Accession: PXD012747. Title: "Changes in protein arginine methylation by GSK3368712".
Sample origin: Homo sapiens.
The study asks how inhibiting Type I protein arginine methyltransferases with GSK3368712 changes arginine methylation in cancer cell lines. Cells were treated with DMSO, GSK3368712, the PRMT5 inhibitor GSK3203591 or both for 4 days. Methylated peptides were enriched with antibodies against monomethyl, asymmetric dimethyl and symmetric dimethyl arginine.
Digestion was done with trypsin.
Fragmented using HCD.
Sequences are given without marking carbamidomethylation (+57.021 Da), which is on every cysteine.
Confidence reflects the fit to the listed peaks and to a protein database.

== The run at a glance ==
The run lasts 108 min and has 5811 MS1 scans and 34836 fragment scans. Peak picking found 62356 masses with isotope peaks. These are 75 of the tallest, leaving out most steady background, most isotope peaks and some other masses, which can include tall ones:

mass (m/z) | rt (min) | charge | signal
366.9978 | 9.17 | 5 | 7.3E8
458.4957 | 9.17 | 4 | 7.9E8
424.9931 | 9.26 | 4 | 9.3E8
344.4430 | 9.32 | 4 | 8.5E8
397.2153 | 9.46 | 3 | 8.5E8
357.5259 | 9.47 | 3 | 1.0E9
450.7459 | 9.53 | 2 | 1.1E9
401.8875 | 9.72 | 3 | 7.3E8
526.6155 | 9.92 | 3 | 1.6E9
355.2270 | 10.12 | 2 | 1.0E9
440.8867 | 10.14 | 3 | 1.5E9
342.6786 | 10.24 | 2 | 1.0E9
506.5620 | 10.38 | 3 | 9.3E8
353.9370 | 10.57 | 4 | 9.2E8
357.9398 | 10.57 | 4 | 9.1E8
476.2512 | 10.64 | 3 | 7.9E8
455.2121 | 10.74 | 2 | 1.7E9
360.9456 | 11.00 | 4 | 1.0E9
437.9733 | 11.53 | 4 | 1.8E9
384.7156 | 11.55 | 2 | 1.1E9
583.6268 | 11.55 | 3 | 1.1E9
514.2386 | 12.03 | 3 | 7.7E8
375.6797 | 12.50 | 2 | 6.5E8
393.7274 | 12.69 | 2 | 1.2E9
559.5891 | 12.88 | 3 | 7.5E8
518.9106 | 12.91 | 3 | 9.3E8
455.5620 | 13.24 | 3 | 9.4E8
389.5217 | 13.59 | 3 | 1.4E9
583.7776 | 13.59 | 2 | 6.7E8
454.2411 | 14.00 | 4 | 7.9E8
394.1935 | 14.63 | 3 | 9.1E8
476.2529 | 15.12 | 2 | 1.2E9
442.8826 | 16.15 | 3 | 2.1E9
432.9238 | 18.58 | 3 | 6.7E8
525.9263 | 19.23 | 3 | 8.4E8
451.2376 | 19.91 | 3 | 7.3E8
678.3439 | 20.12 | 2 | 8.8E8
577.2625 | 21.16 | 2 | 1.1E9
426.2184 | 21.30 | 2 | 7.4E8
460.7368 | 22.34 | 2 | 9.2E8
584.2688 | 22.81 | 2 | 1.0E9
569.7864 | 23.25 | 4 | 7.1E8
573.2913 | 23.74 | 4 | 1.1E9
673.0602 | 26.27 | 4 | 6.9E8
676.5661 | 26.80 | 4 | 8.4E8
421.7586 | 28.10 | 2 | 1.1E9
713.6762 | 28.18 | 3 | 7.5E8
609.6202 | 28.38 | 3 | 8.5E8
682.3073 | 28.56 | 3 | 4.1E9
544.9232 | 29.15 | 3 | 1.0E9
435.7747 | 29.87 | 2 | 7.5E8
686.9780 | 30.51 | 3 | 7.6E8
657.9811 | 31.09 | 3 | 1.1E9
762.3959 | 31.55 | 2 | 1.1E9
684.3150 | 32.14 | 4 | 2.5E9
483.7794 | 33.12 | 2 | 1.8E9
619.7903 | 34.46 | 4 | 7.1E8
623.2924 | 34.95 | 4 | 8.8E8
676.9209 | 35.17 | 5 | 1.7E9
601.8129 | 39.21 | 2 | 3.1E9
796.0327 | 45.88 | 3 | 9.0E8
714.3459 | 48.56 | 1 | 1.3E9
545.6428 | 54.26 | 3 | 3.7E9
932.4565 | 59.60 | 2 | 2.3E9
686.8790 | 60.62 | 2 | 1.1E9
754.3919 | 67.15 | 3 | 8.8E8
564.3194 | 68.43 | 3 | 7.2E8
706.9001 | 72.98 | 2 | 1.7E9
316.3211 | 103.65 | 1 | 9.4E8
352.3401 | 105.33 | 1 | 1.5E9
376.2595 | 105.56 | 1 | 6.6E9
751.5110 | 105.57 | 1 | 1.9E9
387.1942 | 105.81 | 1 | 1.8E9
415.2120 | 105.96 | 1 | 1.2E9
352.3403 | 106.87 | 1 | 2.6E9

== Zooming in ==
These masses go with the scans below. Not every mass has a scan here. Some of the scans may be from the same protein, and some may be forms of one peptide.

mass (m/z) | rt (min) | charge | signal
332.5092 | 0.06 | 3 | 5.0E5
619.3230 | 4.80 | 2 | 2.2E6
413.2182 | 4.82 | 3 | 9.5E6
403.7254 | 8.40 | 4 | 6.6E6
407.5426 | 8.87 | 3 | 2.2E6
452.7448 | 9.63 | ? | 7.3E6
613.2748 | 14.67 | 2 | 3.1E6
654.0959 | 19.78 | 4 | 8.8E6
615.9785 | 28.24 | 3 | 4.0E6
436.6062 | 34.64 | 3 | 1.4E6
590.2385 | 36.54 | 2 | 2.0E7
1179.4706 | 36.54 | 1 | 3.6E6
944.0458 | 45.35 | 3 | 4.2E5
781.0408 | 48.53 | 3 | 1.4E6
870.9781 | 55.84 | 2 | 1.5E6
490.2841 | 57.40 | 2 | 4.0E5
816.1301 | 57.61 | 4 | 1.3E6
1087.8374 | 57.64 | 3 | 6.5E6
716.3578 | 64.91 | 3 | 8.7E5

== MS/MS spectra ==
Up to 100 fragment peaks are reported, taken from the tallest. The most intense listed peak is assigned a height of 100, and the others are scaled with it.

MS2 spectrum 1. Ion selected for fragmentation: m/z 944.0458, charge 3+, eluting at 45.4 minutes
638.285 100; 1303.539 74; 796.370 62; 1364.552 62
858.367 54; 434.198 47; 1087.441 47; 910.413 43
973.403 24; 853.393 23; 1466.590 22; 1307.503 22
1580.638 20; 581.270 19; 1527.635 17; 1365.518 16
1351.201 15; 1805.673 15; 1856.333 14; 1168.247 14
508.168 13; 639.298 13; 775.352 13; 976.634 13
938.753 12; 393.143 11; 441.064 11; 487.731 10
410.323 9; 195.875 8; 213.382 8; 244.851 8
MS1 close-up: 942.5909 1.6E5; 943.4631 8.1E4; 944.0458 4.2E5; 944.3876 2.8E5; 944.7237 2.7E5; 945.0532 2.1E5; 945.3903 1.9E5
Fragment ions:
434.20  y4
581.27  y5
638.29  y6
858.37  y8
973.40  y9
1087.44  y10
1307.50  y12
1364.55  y13
1527.64  y14
796.37  b8
853.39  b9
910.41  b10
1303.54  b13
1466.59  b14
1580.64  b16
Peptide call: R(me)GAYGGGYGGYDDYGGYNDGYGFGSDR
Match probability: 0.90
From: Heterogeneous nuclear ribonucleoprotein H2 (HNRNPH2, P55795)

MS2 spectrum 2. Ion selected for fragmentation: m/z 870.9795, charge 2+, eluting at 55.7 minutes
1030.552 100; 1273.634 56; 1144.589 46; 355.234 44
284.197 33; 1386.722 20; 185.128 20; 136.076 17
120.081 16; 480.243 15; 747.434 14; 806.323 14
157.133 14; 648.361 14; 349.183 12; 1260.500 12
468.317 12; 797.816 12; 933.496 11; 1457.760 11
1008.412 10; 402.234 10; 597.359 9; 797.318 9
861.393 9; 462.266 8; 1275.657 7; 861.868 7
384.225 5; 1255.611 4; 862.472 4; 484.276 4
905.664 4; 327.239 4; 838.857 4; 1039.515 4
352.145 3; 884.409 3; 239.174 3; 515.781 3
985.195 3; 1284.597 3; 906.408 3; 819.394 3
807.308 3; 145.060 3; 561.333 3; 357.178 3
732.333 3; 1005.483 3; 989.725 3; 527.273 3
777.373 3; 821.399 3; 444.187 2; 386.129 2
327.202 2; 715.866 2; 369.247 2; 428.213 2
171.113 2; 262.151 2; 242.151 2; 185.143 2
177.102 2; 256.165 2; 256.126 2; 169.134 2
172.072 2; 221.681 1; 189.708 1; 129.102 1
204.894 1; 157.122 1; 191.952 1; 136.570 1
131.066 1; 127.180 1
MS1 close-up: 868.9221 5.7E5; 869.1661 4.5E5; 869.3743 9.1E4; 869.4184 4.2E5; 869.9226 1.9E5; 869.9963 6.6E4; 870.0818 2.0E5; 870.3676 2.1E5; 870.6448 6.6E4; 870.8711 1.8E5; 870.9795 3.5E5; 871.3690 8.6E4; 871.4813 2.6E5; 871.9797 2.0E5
Fragment ions:
262.15  y2
349.18  y3
462.27  y4
561.33  y5
648.36  y6
747.43  y7
862.47  y8
933.50  y9
1030.55  y10
515.78  y10(2+)
1144.59  y11
1273.63  y12
1386.72  y13
1457.76  y14
185.13  b2
284.20  b3
355.23  b4
468.32  b5
597.36  b6
1255.61  y12-18
157.13  a2
327.24  a4
171.11  internal VA
357.18  internal IEN
428.21  internal AIEN
Peptide call: AIVAIENPADVSVISSR
Match probability: 0.99
From: Small ribosomal subunit protein uS2 (RPSA, P08865) (or a close relative)

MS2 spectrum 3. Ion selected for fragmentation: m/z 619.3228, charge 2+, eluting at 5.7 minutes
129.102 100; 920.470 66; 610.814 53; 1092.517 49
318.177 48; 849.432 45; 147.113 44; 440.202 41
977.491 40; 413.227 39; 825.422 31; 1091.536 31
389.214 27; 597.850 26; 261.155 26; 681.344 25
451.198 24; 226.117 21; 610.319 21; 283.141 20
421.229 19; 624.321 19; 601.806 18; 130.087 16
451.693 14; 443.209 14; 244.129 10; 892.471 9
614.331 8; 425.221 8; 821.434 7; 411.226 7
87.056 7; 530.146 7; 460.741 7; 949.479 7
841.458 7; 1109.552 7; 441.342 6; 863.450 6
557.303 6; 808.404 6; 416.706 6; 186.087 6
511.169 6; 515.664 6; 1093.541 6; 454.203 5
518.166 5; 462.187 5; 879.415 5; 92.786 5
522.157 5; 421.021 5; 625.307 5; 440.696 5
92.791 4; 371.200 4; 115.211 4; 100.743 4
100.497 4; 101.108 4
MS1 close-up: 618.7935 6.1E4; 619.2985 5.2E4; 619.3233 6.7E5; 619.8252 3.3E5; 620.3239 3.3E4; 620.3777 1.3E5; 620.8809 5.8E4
Fragment ions:
147.11  y1
261.16  y2
318.18  y3
389.21  y4
557.30  y6
614.33  y7
825.42  y9
186.09  b3
413.23  b5
624.32  b7
681.34  b8
849.43  b10
425.22  b10(2+)
920.47  b11
460.74  b11(2+)
977.49  b12
1091.54  b13
129.10  y1-18
130.09  y1-17
244.13  y2-17
416.71  b10-17(2+)
87.06  a2
821.43  a10
892.47  a11
610.32  precursor-18(2+)
610.81  precursor-17(2+)
226.12  internal GPA
101.11  immonium K
Peptide call: GGAARPNGPAAGNK
Match probability: 0.99
From: Ras-related protein Rab-5C (RAB5C, P51148)

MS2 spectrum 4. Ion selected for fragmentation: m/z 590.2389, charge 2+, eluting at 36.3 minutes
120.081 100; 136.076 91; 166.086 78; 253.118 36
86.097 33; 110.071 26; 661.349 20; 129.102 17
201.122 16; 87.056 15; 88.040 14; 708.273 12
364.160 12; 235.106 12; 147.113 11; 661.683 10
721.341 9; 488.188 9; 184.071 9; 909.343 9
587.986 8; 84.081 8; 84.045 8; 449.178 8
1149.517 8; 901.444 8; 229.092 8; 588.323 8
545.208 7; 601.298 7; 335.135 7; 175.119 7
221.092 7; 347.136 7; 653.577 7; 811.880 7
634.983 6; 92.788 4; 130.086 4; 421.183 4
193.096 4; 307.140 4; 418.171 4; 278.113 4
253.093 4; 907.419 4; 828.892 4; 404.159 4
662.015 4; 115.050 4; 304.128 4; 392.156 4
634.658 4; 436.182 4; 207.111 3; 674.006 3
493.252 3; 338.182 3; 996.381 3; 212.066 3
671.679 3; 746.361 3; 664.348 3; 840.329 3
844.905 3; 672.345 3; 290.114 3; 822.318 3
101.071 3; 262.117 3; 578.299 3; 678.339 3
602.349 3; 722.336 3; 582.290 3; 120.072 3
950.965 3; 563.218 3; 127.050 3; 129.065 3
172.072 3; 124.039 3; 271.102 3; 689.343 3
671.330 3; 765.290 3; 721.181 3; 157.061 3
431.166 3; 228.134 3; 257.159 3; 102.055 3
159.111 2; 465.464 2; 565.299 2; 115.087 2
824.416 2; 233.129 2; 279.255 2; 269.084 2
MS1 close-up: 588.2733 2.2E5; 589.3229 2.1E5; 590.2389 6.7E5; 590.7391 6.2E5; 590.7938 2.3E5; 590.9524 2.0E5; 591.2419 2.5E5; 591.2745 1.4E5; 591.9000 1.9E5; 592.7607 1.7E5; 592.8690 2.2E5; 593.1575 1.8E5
Fragment ions:
166.09  y1
253.12  y2
115.05  b2
278.11  b3
335.14  b4
392.16  b5
449.18  b6
563.22  b8
840.33  b11
235.11  y2-18
436.18  y5-18
431.17  b6-18
488.19  b7-18
545.21  b8-18
708.27  b9-18
765.29  b10-18
822.32  b11-18
909.34  b12-18
996.38  b13-18
87.06  a2
307.14  a4
364.16  a5
421.18  a6
172.07  internal GGG
193.10  internal GY-28
221.09  internal GY
229.09  internal GGGG
120.08  immonium F
136.08  immonium Y
Peptide call: GGYGGGGGYGGSSF
Match probability: 0.99
From: Heterogeneous nuclear ribonucleoprotein A0 (HNRNPA0, Q13151)

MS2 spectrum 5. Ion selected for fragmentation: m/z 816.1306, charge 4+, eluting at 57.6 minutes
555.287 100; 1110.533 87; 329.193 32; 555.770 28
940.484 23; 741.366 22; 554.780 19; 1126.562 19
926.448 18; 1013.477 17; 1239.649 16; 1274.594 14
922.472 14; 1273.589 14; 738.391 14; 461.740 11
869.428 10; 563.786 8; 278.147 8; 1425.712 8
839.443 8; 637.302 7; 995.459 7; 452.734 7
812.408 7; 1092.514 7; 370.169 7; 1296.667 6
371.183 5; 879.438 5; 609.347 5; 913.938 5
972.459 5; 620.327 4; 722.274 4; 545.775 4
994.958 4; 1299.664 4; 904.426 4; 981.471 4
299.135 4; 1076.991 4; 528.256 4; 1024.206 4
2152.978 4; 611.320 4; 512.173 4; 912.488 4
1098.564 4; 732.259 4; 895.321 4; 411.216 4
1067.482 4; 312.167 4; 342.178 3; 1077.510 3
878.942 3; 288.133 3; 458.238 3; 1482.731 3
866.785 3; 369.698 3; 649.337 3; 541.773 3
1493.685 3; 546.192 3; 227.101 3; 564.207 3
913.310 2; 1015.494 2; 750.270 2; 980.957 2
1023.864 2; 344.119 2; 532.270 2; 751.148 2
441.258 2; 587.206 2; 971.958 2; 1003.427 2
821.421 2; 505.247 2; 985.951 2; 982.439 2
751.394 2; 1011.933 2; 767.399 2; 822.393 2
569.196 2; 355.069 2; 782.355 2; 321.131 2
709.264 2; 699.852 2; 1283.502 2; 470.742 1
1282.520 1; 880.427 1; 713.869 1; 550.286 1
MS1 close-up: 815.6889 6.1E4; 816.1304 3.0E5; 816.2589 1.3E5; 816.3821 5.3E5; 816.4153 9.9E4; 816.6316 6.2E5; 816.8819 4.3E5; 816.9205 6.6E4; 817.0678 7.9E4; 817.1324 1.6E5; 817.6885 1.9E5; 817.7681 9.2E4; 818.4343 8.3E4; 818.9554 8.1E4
Fragment ions:
329.19  y3
458.24  y4
555.29  y5
278.15  y5(2+)
741.37  y6
371.18  y6(2+)
812.41  y7
869.43  y8
926.45  y9
1013.48  y10
1110.53  y11
555.77  y11(2+)
1273.59  y12
637.30  y12(2+)
1493.69  y14
1011.93  y21(2+)
441.26  b5
609.35  b7
738.39  b8
369.70  b8(2+)
839.44  b9
940.48  b10
470.74  b10(2+)
1126.56  b11
563.79  b11(2+)
1239.65  b12
620.33  b12(2+)
1296.67  b13
1425.71  b14
1482.73  b15
994.96  b21(2+)
312.17  y3-17
995.46  y10-18
1092.51  y11-18
1003.43  y21-17(2+)
821.42  b9-18
411.22  b9-18(2+)
922.47  b10-18
461.74  b10-18(2+)
554.78  b11-18(2+)
611.32  b12-18(2+)
904.43  b20-18(2+)
985.95  b21-18(2+)
1067.48  b22-18(2+)
912.49  a10
1098.56  a11
227.10  internal PE
288.13  internal TW
299.14  internal PSGG
370.17  internal PSGGA
1274.59  y12 isotope
Peptide call: VR(me)GGGPAETTWLGEGGGGDGYYPSGGAWPEPGR
Match probability: 0.99
From: BAG family molecular chaperone regulator 4 (BAG4, O95429)

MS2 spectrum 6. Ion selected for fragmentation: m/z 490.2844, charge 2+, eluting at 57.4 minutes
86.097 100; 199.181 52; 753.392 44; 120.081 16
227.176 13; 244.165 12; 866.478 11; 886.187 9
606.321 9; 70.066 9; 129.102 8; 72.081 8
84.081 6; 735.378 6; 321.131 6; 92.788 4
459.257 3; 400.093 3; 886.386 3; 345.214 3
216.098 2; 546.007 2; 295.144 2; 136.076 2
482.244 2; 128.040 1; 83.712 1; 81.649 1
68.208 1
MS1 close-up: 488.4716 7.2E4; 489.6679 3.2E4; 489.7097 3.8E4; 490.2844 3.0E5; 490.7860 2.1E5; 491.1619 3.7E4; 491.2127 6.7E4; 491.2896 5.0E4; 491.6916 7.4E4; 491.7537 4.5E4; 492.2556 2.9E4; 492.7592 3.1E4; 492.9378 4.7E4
Fragment ions:
244.17  y2
345.21  y3
459.26  y4
606.32  y5
753.39  y6
866.48  y7
227.18  b2
129.10  y1-18
735.38  y6-18
199.18  a2
216.10  internal NT
295.14  internal FF
70.07  immonium P
84.08  immonium K-17
86.10  immonium L/I
120.08  immonium F
Peptide call: ILFFNTPK
Match probability: 0.99
From: 26S proteasome non-ATPase regulatory subunit 8 (PSMD8, P48556)

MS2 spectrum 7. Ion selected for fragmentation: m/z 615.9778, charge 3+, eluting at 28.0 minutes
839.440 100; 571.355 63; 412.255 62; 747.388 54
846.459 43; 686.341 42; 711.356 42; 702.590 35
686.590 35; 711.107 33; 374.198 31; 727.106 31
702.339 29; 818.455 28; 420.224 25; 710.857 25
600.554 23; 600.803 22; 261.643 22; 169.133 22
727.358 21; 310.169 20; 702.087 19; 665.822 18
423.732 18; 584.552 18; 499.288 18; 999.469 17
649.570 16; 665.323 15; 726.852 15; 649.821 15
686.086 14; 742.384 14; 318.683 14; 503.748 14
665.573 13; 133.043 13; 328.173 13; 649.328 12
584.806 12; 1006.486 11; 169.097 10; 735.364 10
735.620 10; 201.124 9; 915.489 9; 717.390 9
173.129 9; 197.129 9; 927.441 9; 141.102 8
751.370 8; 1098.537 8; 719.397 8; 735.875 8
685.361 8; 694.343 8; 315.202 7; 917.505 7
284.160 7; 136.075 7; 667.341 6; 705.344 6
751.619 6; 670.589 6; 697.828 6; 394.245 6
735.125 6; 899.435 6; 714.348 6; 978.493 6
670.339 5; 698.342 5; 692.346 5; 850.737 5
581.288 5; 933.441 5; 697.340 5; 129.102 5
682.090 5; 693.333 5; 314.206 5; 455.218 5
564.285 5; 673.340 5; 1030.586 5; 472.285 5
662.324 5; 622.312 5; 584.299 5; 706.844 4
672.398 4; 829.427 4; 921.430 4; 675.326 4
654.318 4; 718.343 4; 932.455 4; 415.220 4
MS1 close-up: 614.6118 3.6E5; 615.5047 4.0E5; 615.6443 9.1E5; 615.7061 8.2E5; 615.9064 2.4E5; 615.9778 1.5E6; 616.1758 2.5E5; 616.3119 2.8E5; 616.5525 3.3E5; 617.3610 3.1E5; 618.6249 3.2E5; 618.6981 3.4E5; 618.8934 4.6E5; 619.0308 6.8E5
Fragment ions:
315.20  y3
412.26  y4
499.29  y5
685.36  y6
742.38  y7
839.44  y8
420.22  y8(2+)
999.47  y9
1098.54  y10
662.32  y12(2+)
710.86  y13(2+)
328.17  b4
261.64  b6(2+)
310.17  b7(2+)
747.39  b8
374.20  b8(2+)
846.46  b9
423.73  b9(2+)
1006.49  b10
503.75  b10(2+)
129.10  y1-18
201.12  y2-17
394.25  y4-18
702.34  y13-17(2+)
829.43  b9-17
415.22  b9-17(2+)
719.40  a8
978.49  a10
133.04  immonium C(cam)
711.36  y13(2+) isotope
Peptide call: GGGRPPPQVCPGWSPPAK at M+1
Match probability: 0.99
From: Protein PRRC2A (PRRC2A, P48634)

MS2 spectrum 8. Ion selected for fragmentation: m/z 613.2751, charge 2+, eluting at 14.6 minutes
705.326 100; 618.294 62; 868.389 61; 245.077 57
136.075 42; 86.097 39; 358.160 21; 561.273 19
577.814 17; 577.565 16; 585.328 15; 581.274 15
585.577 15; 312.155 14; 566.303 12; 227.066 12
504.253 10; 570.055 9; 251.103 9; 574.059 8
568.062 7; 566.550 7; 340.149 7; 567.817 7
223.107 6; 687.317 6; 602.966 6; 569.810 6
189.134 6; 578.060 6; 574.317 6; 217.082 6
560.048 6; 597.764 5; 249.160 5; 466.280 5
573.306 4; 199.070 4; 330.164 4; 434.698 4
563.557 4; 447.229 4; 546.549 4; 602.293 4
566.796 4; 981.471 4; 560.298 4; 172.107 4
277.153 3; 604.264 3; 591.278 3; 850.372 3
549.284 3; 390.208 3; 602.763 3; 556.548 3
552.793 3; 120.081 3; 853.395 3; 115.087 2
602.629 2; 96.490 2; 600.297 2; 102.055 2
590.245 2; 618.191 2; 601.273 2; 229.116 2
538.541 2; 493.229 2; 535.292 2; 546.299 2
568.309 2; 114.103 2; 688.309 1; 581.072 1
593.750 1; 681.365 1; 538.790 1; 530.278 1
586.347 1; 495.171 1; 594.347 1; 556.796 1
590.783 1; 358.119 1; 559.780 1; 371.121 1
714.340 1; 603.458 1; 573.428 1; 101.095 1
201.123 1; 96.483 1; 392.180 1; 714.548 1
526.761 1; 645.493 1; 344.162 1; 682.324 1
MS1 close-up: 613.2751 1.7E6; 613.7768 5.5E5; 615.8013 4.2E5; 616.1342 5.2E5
Fragment ions:
189.13  y1
390.21  y4
447.23  y5
504.25  y6
561.27  y7
618.29  y8
705.33  y9
868.39  y10
434.70  y10(2+)
981.47  y11
245.08  b2
358.16  b3
172.11  y1-17
601.27  y8-17
687.32  y9-18
344.16  y9-18(2+)
850.37  y10-18
227.07  b2-18
340.15  b3-18
590.25  b5-18
102.06  a1
217.08  a2
330.16  a3
604.26  precursor-18(2+)
201.12  internal DI-28
223.11  internal YS-28
229.12  internal DI
249.16  internal IY-28
251.10  internal YS
277.15  internal IY
392.18  internal DIY
86.10  immonium L/I
136.08  immonium Y
Peptide call: EDIYSGGGGGGSR(me)
Match probability: 0.99
From: Heterogeneous nuclear ribonucleoprotein A0 (HNRNPA0, Q13151)

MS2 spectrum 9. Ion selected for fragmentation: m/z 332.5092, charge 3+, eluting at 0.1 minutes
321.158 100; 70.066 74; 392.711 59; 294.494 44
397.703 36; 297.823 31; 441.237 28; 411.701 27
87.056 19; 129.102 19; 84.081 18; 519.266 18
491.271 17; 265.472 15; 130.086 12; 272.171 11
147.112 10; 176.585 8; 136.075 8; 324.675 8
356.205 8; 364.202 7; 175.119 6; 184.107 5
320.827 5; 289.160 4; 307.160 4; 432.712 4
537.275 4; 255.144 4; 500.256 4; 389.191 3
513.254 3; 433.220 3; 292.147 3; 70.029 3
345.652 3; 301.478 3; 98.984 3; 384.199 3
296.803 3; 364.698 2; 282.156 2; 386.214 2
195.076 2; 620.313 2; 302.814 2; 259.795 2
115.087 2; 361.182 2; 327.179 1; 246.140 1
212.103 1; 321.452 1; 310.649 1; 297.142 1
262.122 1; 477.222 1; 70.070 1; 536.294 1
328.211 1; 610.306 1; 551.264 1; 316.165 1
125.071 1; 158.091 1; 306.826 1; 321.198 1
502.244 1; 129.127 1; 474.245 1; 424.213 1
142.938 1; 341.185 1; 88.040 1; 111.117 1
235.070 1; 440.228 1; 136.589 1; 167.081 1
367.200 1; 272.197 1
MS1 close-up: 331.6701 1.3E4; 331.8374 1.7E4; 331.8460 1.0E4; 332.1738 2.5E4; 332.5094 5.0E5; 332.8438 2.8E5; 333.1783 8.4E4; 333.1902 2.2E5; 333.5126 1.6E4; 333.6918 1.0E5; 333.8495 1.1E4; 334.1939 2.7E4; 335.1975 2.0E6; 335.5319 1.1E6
Fragment ions:
175.12  y1
272.17  y2
136.59  y2(2+)
386.21  y3
500.26  y5
364.20  y7(2+)
392.71  y8(2+)
441.24  y9(2+)
294.49  y9(3+)
212.10  b2
610.31  b7
158.09  y1-17
255.14  y2-17
327.18  y6-17(2+)
384.20  y8-17(2+)
195.08  b2-17
297.14  b7-17(2+)
87.06  a1
184.11  a2
70.07  immonium P
Peptide call: NPGGR(me)GGNPR
Match probability: 0.90
From: E3 ubiquitin-protein ligase CBL-B (CBLB, Q13191)

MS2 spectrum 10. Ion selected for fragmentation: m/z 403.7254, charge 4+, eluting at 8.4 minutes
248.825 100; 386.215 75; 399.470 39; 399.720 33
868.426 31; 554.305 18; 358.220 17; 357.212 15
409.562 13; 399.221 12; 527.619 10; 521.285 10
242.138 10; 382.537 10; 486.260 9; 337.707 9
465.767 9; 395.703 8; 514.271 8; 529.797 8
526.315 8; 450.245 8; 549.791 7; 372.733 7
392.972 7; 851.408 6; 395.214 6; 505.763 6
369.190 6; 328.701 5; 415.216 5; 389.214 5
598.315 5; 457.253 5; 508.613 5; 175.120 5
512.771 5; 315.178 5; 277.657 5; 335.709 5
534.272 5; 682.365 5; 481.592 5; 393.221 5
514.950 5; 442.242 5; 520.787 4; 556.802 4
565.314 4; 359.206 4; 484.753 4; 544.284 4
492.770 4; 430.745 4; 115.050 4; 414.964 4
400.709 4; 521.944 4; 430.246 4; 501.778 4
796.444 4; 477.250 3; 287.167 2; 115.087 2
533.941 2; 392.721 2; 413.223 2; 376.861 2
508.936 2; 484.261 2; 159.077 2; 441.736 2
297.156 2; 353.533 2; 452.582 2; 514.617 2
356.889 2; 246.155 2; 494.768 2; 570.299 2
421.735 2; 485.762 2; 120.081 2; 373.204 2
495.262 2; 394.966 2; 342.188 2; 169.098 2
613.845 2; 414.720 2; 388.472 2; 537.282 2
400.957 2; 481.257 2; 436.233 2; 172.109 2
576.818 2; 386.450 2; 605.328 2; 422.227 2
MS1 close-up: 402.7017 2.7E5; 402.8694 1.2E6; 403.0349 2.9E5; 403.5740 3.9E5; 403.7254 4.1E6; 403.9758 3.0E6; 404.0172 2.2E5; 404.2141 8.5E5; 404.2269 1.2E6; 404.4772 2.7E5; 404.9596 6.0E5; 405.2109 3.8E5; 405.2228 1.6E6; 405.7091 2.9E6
Fragment ions: nothing assigned
Peptide call: none found

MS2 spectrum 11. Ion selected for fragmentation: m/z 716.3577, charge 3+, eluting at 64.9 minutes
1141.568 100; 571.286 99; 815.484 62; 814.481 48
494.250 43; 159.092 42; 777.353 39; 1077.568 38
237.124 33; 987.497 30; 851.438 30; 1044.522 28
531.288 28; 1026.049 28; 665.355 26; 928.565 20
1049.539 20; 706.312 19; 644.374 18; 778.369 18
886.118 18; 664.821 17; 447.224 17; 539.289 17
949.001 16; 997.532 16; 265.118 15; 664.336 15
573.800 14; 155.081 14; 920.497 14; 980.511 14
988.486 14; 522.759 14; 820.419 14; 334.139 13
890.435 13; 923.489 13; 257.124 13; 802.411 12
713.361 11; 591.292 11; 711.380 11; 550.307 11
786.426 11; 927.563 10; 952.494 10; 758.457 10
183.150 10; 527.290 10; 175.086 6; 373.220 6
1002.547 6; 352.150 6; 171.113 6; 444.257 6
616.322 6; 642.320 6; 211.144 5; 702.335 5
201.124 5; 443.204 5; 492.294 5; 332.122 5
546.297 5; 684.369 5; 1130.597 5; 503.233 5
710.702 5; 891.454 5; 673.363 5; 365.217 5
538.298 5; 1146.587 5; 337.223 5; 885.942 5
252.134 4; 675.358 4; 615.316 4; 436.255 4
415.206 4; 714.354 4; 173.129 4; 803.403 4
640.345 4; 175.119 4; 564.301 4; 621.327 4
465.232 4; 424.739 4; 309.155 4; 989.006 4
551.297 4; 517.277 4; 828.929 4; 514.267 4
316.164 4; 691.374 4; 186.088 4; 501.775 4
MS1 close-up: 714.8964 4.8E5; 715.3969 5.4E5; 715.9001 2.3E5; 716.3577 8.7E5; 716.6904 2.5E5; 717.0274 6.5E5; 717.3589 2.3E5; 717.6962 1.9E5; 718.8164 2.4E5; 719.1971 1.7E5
Fragment ions:
175.12  y1
373.22  y3
444.26  y4
591.29  y5
706.31  y6
777.35  y7
890.44  y8
987.50  y9
494.25  y9(2+)
1044.52  y10
522.76  y10(2+)
1141.57  y11
571.29  y11(2+)
664.34  y12(2+)
265.12  b2
352.15  b3
465.23  b4
564.30  b5
621.33  b6
820.42  b8
527.29  y5-64
642.32  y6-64
713.36  y7-64
923.49  y9-64
980.51  y10-64
1077.57  y11-64
539.29  y11-64(2+)
334.14  b3-18
447.22  b4-18
546.30  b5-18
802.41  b8-18
803.40  b8-17
988.49  b9-18
237.12  a2
155.08  internal PG
173.13  internal SL-28
183.15  internal PL-28
186.09  internal GQ
201.12  internal SL
211.14  internal PL
252.13  internal PGP
257.12  internal GQA
365.22  internal PGPL
436.26  internal PGPLA
443.20  internal GQAW
159.09  immonium W
Peptide call: TYSLVGQAWPGPLADM(ox)APTR
Match probability: 0.99
From: Linker for activation of T-cells family member 2 (LAT2, Q9GZY6)

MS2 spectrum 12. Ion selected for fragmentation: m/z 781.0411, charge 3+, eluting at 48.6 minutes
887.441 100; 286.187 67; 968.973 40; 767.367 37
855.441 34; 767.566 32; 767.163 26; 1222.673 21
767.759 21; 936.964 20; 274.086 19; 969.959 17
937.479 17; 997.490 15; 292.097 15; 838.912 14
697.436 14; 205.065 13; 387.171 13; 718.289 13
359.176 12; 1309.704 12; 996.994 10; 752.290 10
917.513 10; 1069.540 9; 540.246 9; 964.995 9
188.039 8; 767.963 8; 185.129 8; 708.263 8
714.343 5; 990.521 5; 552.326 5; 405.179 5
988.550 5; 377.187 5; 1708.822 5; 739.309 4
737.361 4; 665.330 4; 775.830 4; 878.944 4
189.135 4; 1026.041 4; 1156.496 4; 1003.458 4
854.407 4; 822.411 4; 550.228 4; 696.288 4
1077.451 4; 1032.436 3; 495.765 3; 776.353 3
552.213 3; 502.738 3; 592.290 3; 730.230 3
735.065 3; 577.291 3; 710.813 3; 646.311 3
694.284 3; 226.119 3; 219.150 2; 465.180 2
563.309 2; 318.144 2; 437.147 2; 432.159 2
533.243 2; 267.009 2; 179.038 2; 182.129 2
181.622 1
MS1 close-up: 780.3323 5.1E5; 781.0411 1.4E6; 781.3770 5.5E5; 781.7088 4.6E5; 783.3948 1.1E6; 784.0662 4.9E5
Fragment ions:
189.14  y1
697.44  y7
917.51  y9
988.55  y10
563.31  y11(2+)
1222.67  y12
1309.70  y13
838.91  y16(2+)
887.44  y17(2+)
968.97  y18(2+)
205.07  b2
292.10  b3
405.18  b4
855.44  y17-64(2+)
274.09  b3-18
387.17  b4-18
550.23  b5-18
377.19  a4
226.12  internal PAG
318.14  internal YPG
465.18  internal PGYM(ox)
552.21  internal PGYM(ox)S
Peptide call: GM(ox)SIYPGYM(ox)SPHAGYPAGGLLR(me)
Match probability: 0.99
From: Helicase ARIP4 (RAD54L2, Q9Y4B4)

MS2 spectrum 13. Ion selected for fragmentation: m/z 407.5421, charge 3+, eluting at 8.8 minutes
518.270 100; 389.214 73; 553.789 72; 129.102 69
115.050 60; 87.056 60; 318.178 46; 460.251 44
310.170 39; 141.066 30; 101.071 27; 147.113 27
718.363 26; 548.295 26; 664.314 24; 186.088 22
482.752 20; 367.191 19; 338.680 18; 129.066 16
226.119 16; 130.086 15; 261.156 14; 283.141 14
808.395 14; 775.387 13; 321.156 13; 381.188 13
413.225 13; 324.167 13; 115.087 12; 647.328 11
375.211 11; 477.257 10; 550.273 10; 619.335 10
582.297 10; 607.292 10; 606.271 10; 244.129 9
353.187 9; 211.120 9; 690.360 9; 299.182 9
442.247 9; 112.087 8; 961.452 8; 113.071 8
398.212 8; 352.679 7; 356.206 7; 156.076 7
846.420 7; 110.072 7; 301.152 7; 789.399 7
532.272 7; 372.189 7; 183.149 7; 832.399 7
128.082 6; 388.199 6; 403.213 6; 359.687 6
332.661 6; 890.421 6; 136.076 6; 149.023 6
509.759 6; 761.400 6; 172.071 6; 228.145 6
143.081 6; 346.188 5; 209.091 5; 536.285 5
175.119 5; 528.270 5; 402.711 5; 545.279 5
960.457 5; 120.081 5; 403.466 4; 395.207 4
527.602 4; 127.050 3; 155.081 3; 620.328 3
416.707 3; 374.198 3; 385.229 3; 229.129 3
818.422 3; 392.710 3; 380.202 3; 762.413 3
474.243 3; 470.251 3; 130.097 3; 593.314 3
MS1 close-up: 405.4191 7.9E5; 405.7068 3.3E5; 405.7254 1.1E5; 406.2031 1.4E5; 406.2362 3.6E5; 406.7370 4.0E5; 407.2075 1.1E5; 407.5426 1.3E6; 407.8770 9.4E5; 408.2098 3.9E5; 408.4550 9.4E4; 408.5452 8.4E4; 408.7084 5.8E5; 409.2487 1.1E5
Relative to scan 3, this peptide measures about 17.03 Da lighter. The peaks in common include that scan's b3, b5, y1, y2, y3 and y4. Shifted by that mass, divided by the ion's charge: that scan's b7 to 607.29, b8 to 664.31, b10 to 832.40, b10(2+) to 416.71, b12 to 960.46.
Fragment ions:
147.11  y1
261.16  y2
318.18  y3
389.21  y4
460.25  y5
808.40  y9
482.75  y10(2+)
518.27  y11(2+)
553.79  y12(2+)
582.30  y13(2+)
115.05  b2
186.09  b3
413.23  b5
607.29  b7
664.31  b8
332.66  b8(2+)
381.19  b9(2+)
832.40  b10
416.71  b10(2+)
960.46  b12
129.10  y1-18
130.09  y1-17
244.13  y2-17
301.15  y3-17
372.19  y4-17
474.24  y10-17(2+)
509.76  y11-17(2+)
545.28  y12-17(2+)
87.06  a2
385.23  a5
101.07  internal GA-28
115.09  internal AA-28
129.07  internal GA
143.08  internal AA
155.08  internal GP
172.07  internal GN
226.12  internal GPA
228.15  internal AR
299.18  internal AAR
356.21  internal GAAR
112.09  immonium R-17
Peptide call: GGAARPN(-nh3)GPAAGNK
Match probability: 0.75
Alternatives: something unlisted (0.25)
From: Ras-related protein Rab-5C (RAB5C, P51148), if the peptide is right

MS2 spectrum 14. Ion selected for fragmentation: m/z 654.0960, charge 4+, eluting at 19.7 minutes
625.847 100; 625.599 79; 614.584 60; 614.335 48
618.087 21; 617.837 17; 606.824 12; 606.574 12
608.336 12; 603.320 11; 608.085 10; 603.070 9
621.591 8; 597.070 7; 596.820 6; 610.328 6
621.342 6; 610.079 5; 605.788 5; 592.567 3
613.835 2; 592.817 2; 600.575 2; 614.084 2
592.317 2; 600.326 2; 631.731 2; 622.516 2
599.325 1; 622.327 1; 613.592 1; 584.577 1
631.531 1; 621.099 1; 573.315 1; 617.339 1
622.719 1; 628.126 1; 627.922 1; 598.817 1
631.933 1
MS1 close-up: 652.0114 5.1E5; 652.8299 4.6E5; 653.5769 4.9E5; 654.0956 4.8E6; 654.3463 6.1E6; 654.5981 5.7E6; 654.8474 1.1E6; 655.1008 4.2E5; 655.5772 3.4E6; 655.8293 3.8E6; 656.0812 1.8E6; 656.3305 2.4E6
Fragment ions: nothing assigned
Peptide call: none found

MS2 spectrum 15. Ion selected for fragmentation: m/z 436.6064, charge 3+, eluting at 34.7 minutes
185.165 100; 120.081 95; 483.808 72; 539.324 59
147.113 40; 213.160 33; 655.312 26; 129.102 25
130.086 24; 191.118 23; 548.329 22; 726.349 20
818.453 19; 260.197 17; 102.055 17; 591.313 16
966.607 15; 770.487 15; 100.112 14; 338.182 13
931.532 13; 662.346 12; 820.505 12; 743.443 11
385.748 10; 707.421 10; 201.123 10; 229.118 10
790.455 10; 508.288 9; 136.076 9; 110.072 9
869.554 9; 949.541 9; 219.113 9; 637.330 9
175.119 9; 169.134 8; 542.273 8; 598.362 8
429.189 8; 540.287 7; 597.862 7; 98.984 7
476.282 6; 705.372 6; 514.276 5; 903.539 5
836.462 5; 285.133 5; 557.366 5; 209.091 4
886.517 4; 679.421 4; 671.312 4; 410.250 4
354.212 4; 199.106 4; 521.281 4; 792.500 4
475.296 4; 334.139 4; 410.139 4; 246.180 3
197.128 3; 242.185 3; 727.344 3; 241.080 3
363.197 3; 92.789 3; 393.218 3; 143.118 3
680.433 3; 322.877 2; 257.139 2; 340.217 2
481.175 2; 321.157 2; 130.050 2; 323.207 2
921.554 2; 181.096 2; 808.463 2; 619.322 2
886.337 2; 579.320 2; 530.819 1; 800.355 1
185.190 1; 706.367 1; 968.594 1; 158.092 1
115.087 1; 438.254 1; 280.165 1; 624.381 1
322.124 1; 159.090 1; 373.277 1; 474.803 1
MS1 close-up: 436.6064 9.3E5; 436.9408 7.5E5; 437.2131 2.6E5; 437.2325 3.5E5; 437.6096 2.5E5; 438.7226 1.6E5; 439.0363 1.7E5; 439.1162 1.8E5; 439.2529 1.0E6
Fragment ions:
147.11  y1
260.20  y2
373.28  y3
557.37  y5
770.49  y7
385.75  y7(2+)
869.55  y8
966.61  y9
483.81  y9(2+)
322.88  y9(3+)
548.33  y10(2+)
597.86  y11(2+)
213.16  b2
129.10  y1-18
130.09  y1-17
242.19  y2-18
474.80  y9-18(2+)
475.30  y9-17(2+)
539.32  y10-18(2+)
185.17  a2
169.13  internal PV-28
197.13  internal PV
201.12  internal SI
229.12  internal VE
410.25  internal PVGR
102.06  immonium E
598.36  y11(2+) isotope
Peptide call: LVEPVGRPSILK
Match probability: 0.99
From: Protein PRRC2A (PRRC2A, P48634)
Apparently also in the isolation window: FADFM(ox)VK (2+, m/z 437.21): b2 219.11, y2 246.18, b3 334.14, y3 393.22, y4 540.29, y5 655.31, y6 726.35

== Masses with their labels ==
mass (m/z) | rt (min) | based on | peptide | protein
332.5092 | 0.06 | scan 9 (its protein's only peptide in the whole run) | NPGGR(me)GGNPR | CBLB (rests on one peptide)
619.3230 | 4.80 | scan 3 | GGAARPNGPAAGNK | RAB5C
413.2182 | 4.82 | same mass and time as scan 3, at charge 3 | GGAARPNGPAAGNK | RAB5C
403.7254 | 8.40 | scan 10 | unlabelled | -
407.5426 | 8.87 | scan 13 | GGAARPN(-nh3)GPAAGNK (uncertain) | RAB5C, if the peptide is right
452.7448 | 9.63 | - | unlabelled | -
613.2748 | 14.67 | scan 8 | EDIYSGGGGGGSR(me) | HNRNPA0
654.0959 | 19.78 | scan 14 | unlabelled | -
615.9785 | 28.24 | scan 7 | GGGRPPPQVCPGWSPPAK at M+1 | PRRC2A
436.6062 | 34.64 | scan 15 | LVEPVGRPSILK | PRRC2A
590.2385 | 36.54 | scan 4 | GGYGGGGGYGGSSF | HNRNPA0
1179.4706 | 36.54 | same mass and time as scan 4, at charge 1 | GGYGGGGGYGGSSF | HNRNPA0
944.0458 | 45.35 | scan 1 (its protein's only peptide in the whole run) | R(me)GAYGGGYGGYDDYGGYNDGYGFGSDR | HNRNPH2 (rests on one peptide)
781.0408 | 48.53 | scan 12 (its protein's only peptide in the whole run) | GM(ox)SIYPGYM(ox)SPHAGYPAGGLLR(me) | RAD54L2 (rests on one peptide)
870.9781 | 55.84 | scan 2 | AIVAIENPADVSVISSR | RPSA (or a close relative)
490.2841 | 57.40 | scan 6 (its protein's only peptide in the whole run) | ILFFNTPK | PSMD8 (rests on one peptide)
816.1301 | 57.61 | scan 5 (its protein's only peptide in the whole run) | VR(me)GGGPAETTWLGEGGGGDGYYPSGGAWPEPGR | BAG4 (rests on one peptide)
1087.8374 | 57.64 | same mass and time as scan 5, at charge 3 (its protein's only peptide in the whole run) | VR(me)GGGPAETTWLGEGGGGDGYYPSGGAWPEPGR | BAG4 (rests on one peptide)
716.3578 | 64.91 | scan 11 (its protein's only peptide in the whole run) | TYSLVGQAWPGPLADM(ox)APTR | LAT2 (rests on one peptide)

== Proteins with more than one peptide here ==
- Scans 4 and 8: 2 peptides of Heterogeneous nuclear ribonucleoprotein A0 (HNRNPA0, Q13151). These scans cover residues 177-189 and 292-305 of its 305 residues.
- Scans 7 and 15: 2 peptides of Protein PRRC2A (PRRC2A, P48634). These scans cover residues 297-308 and 1173-1190 of its 2157 residues.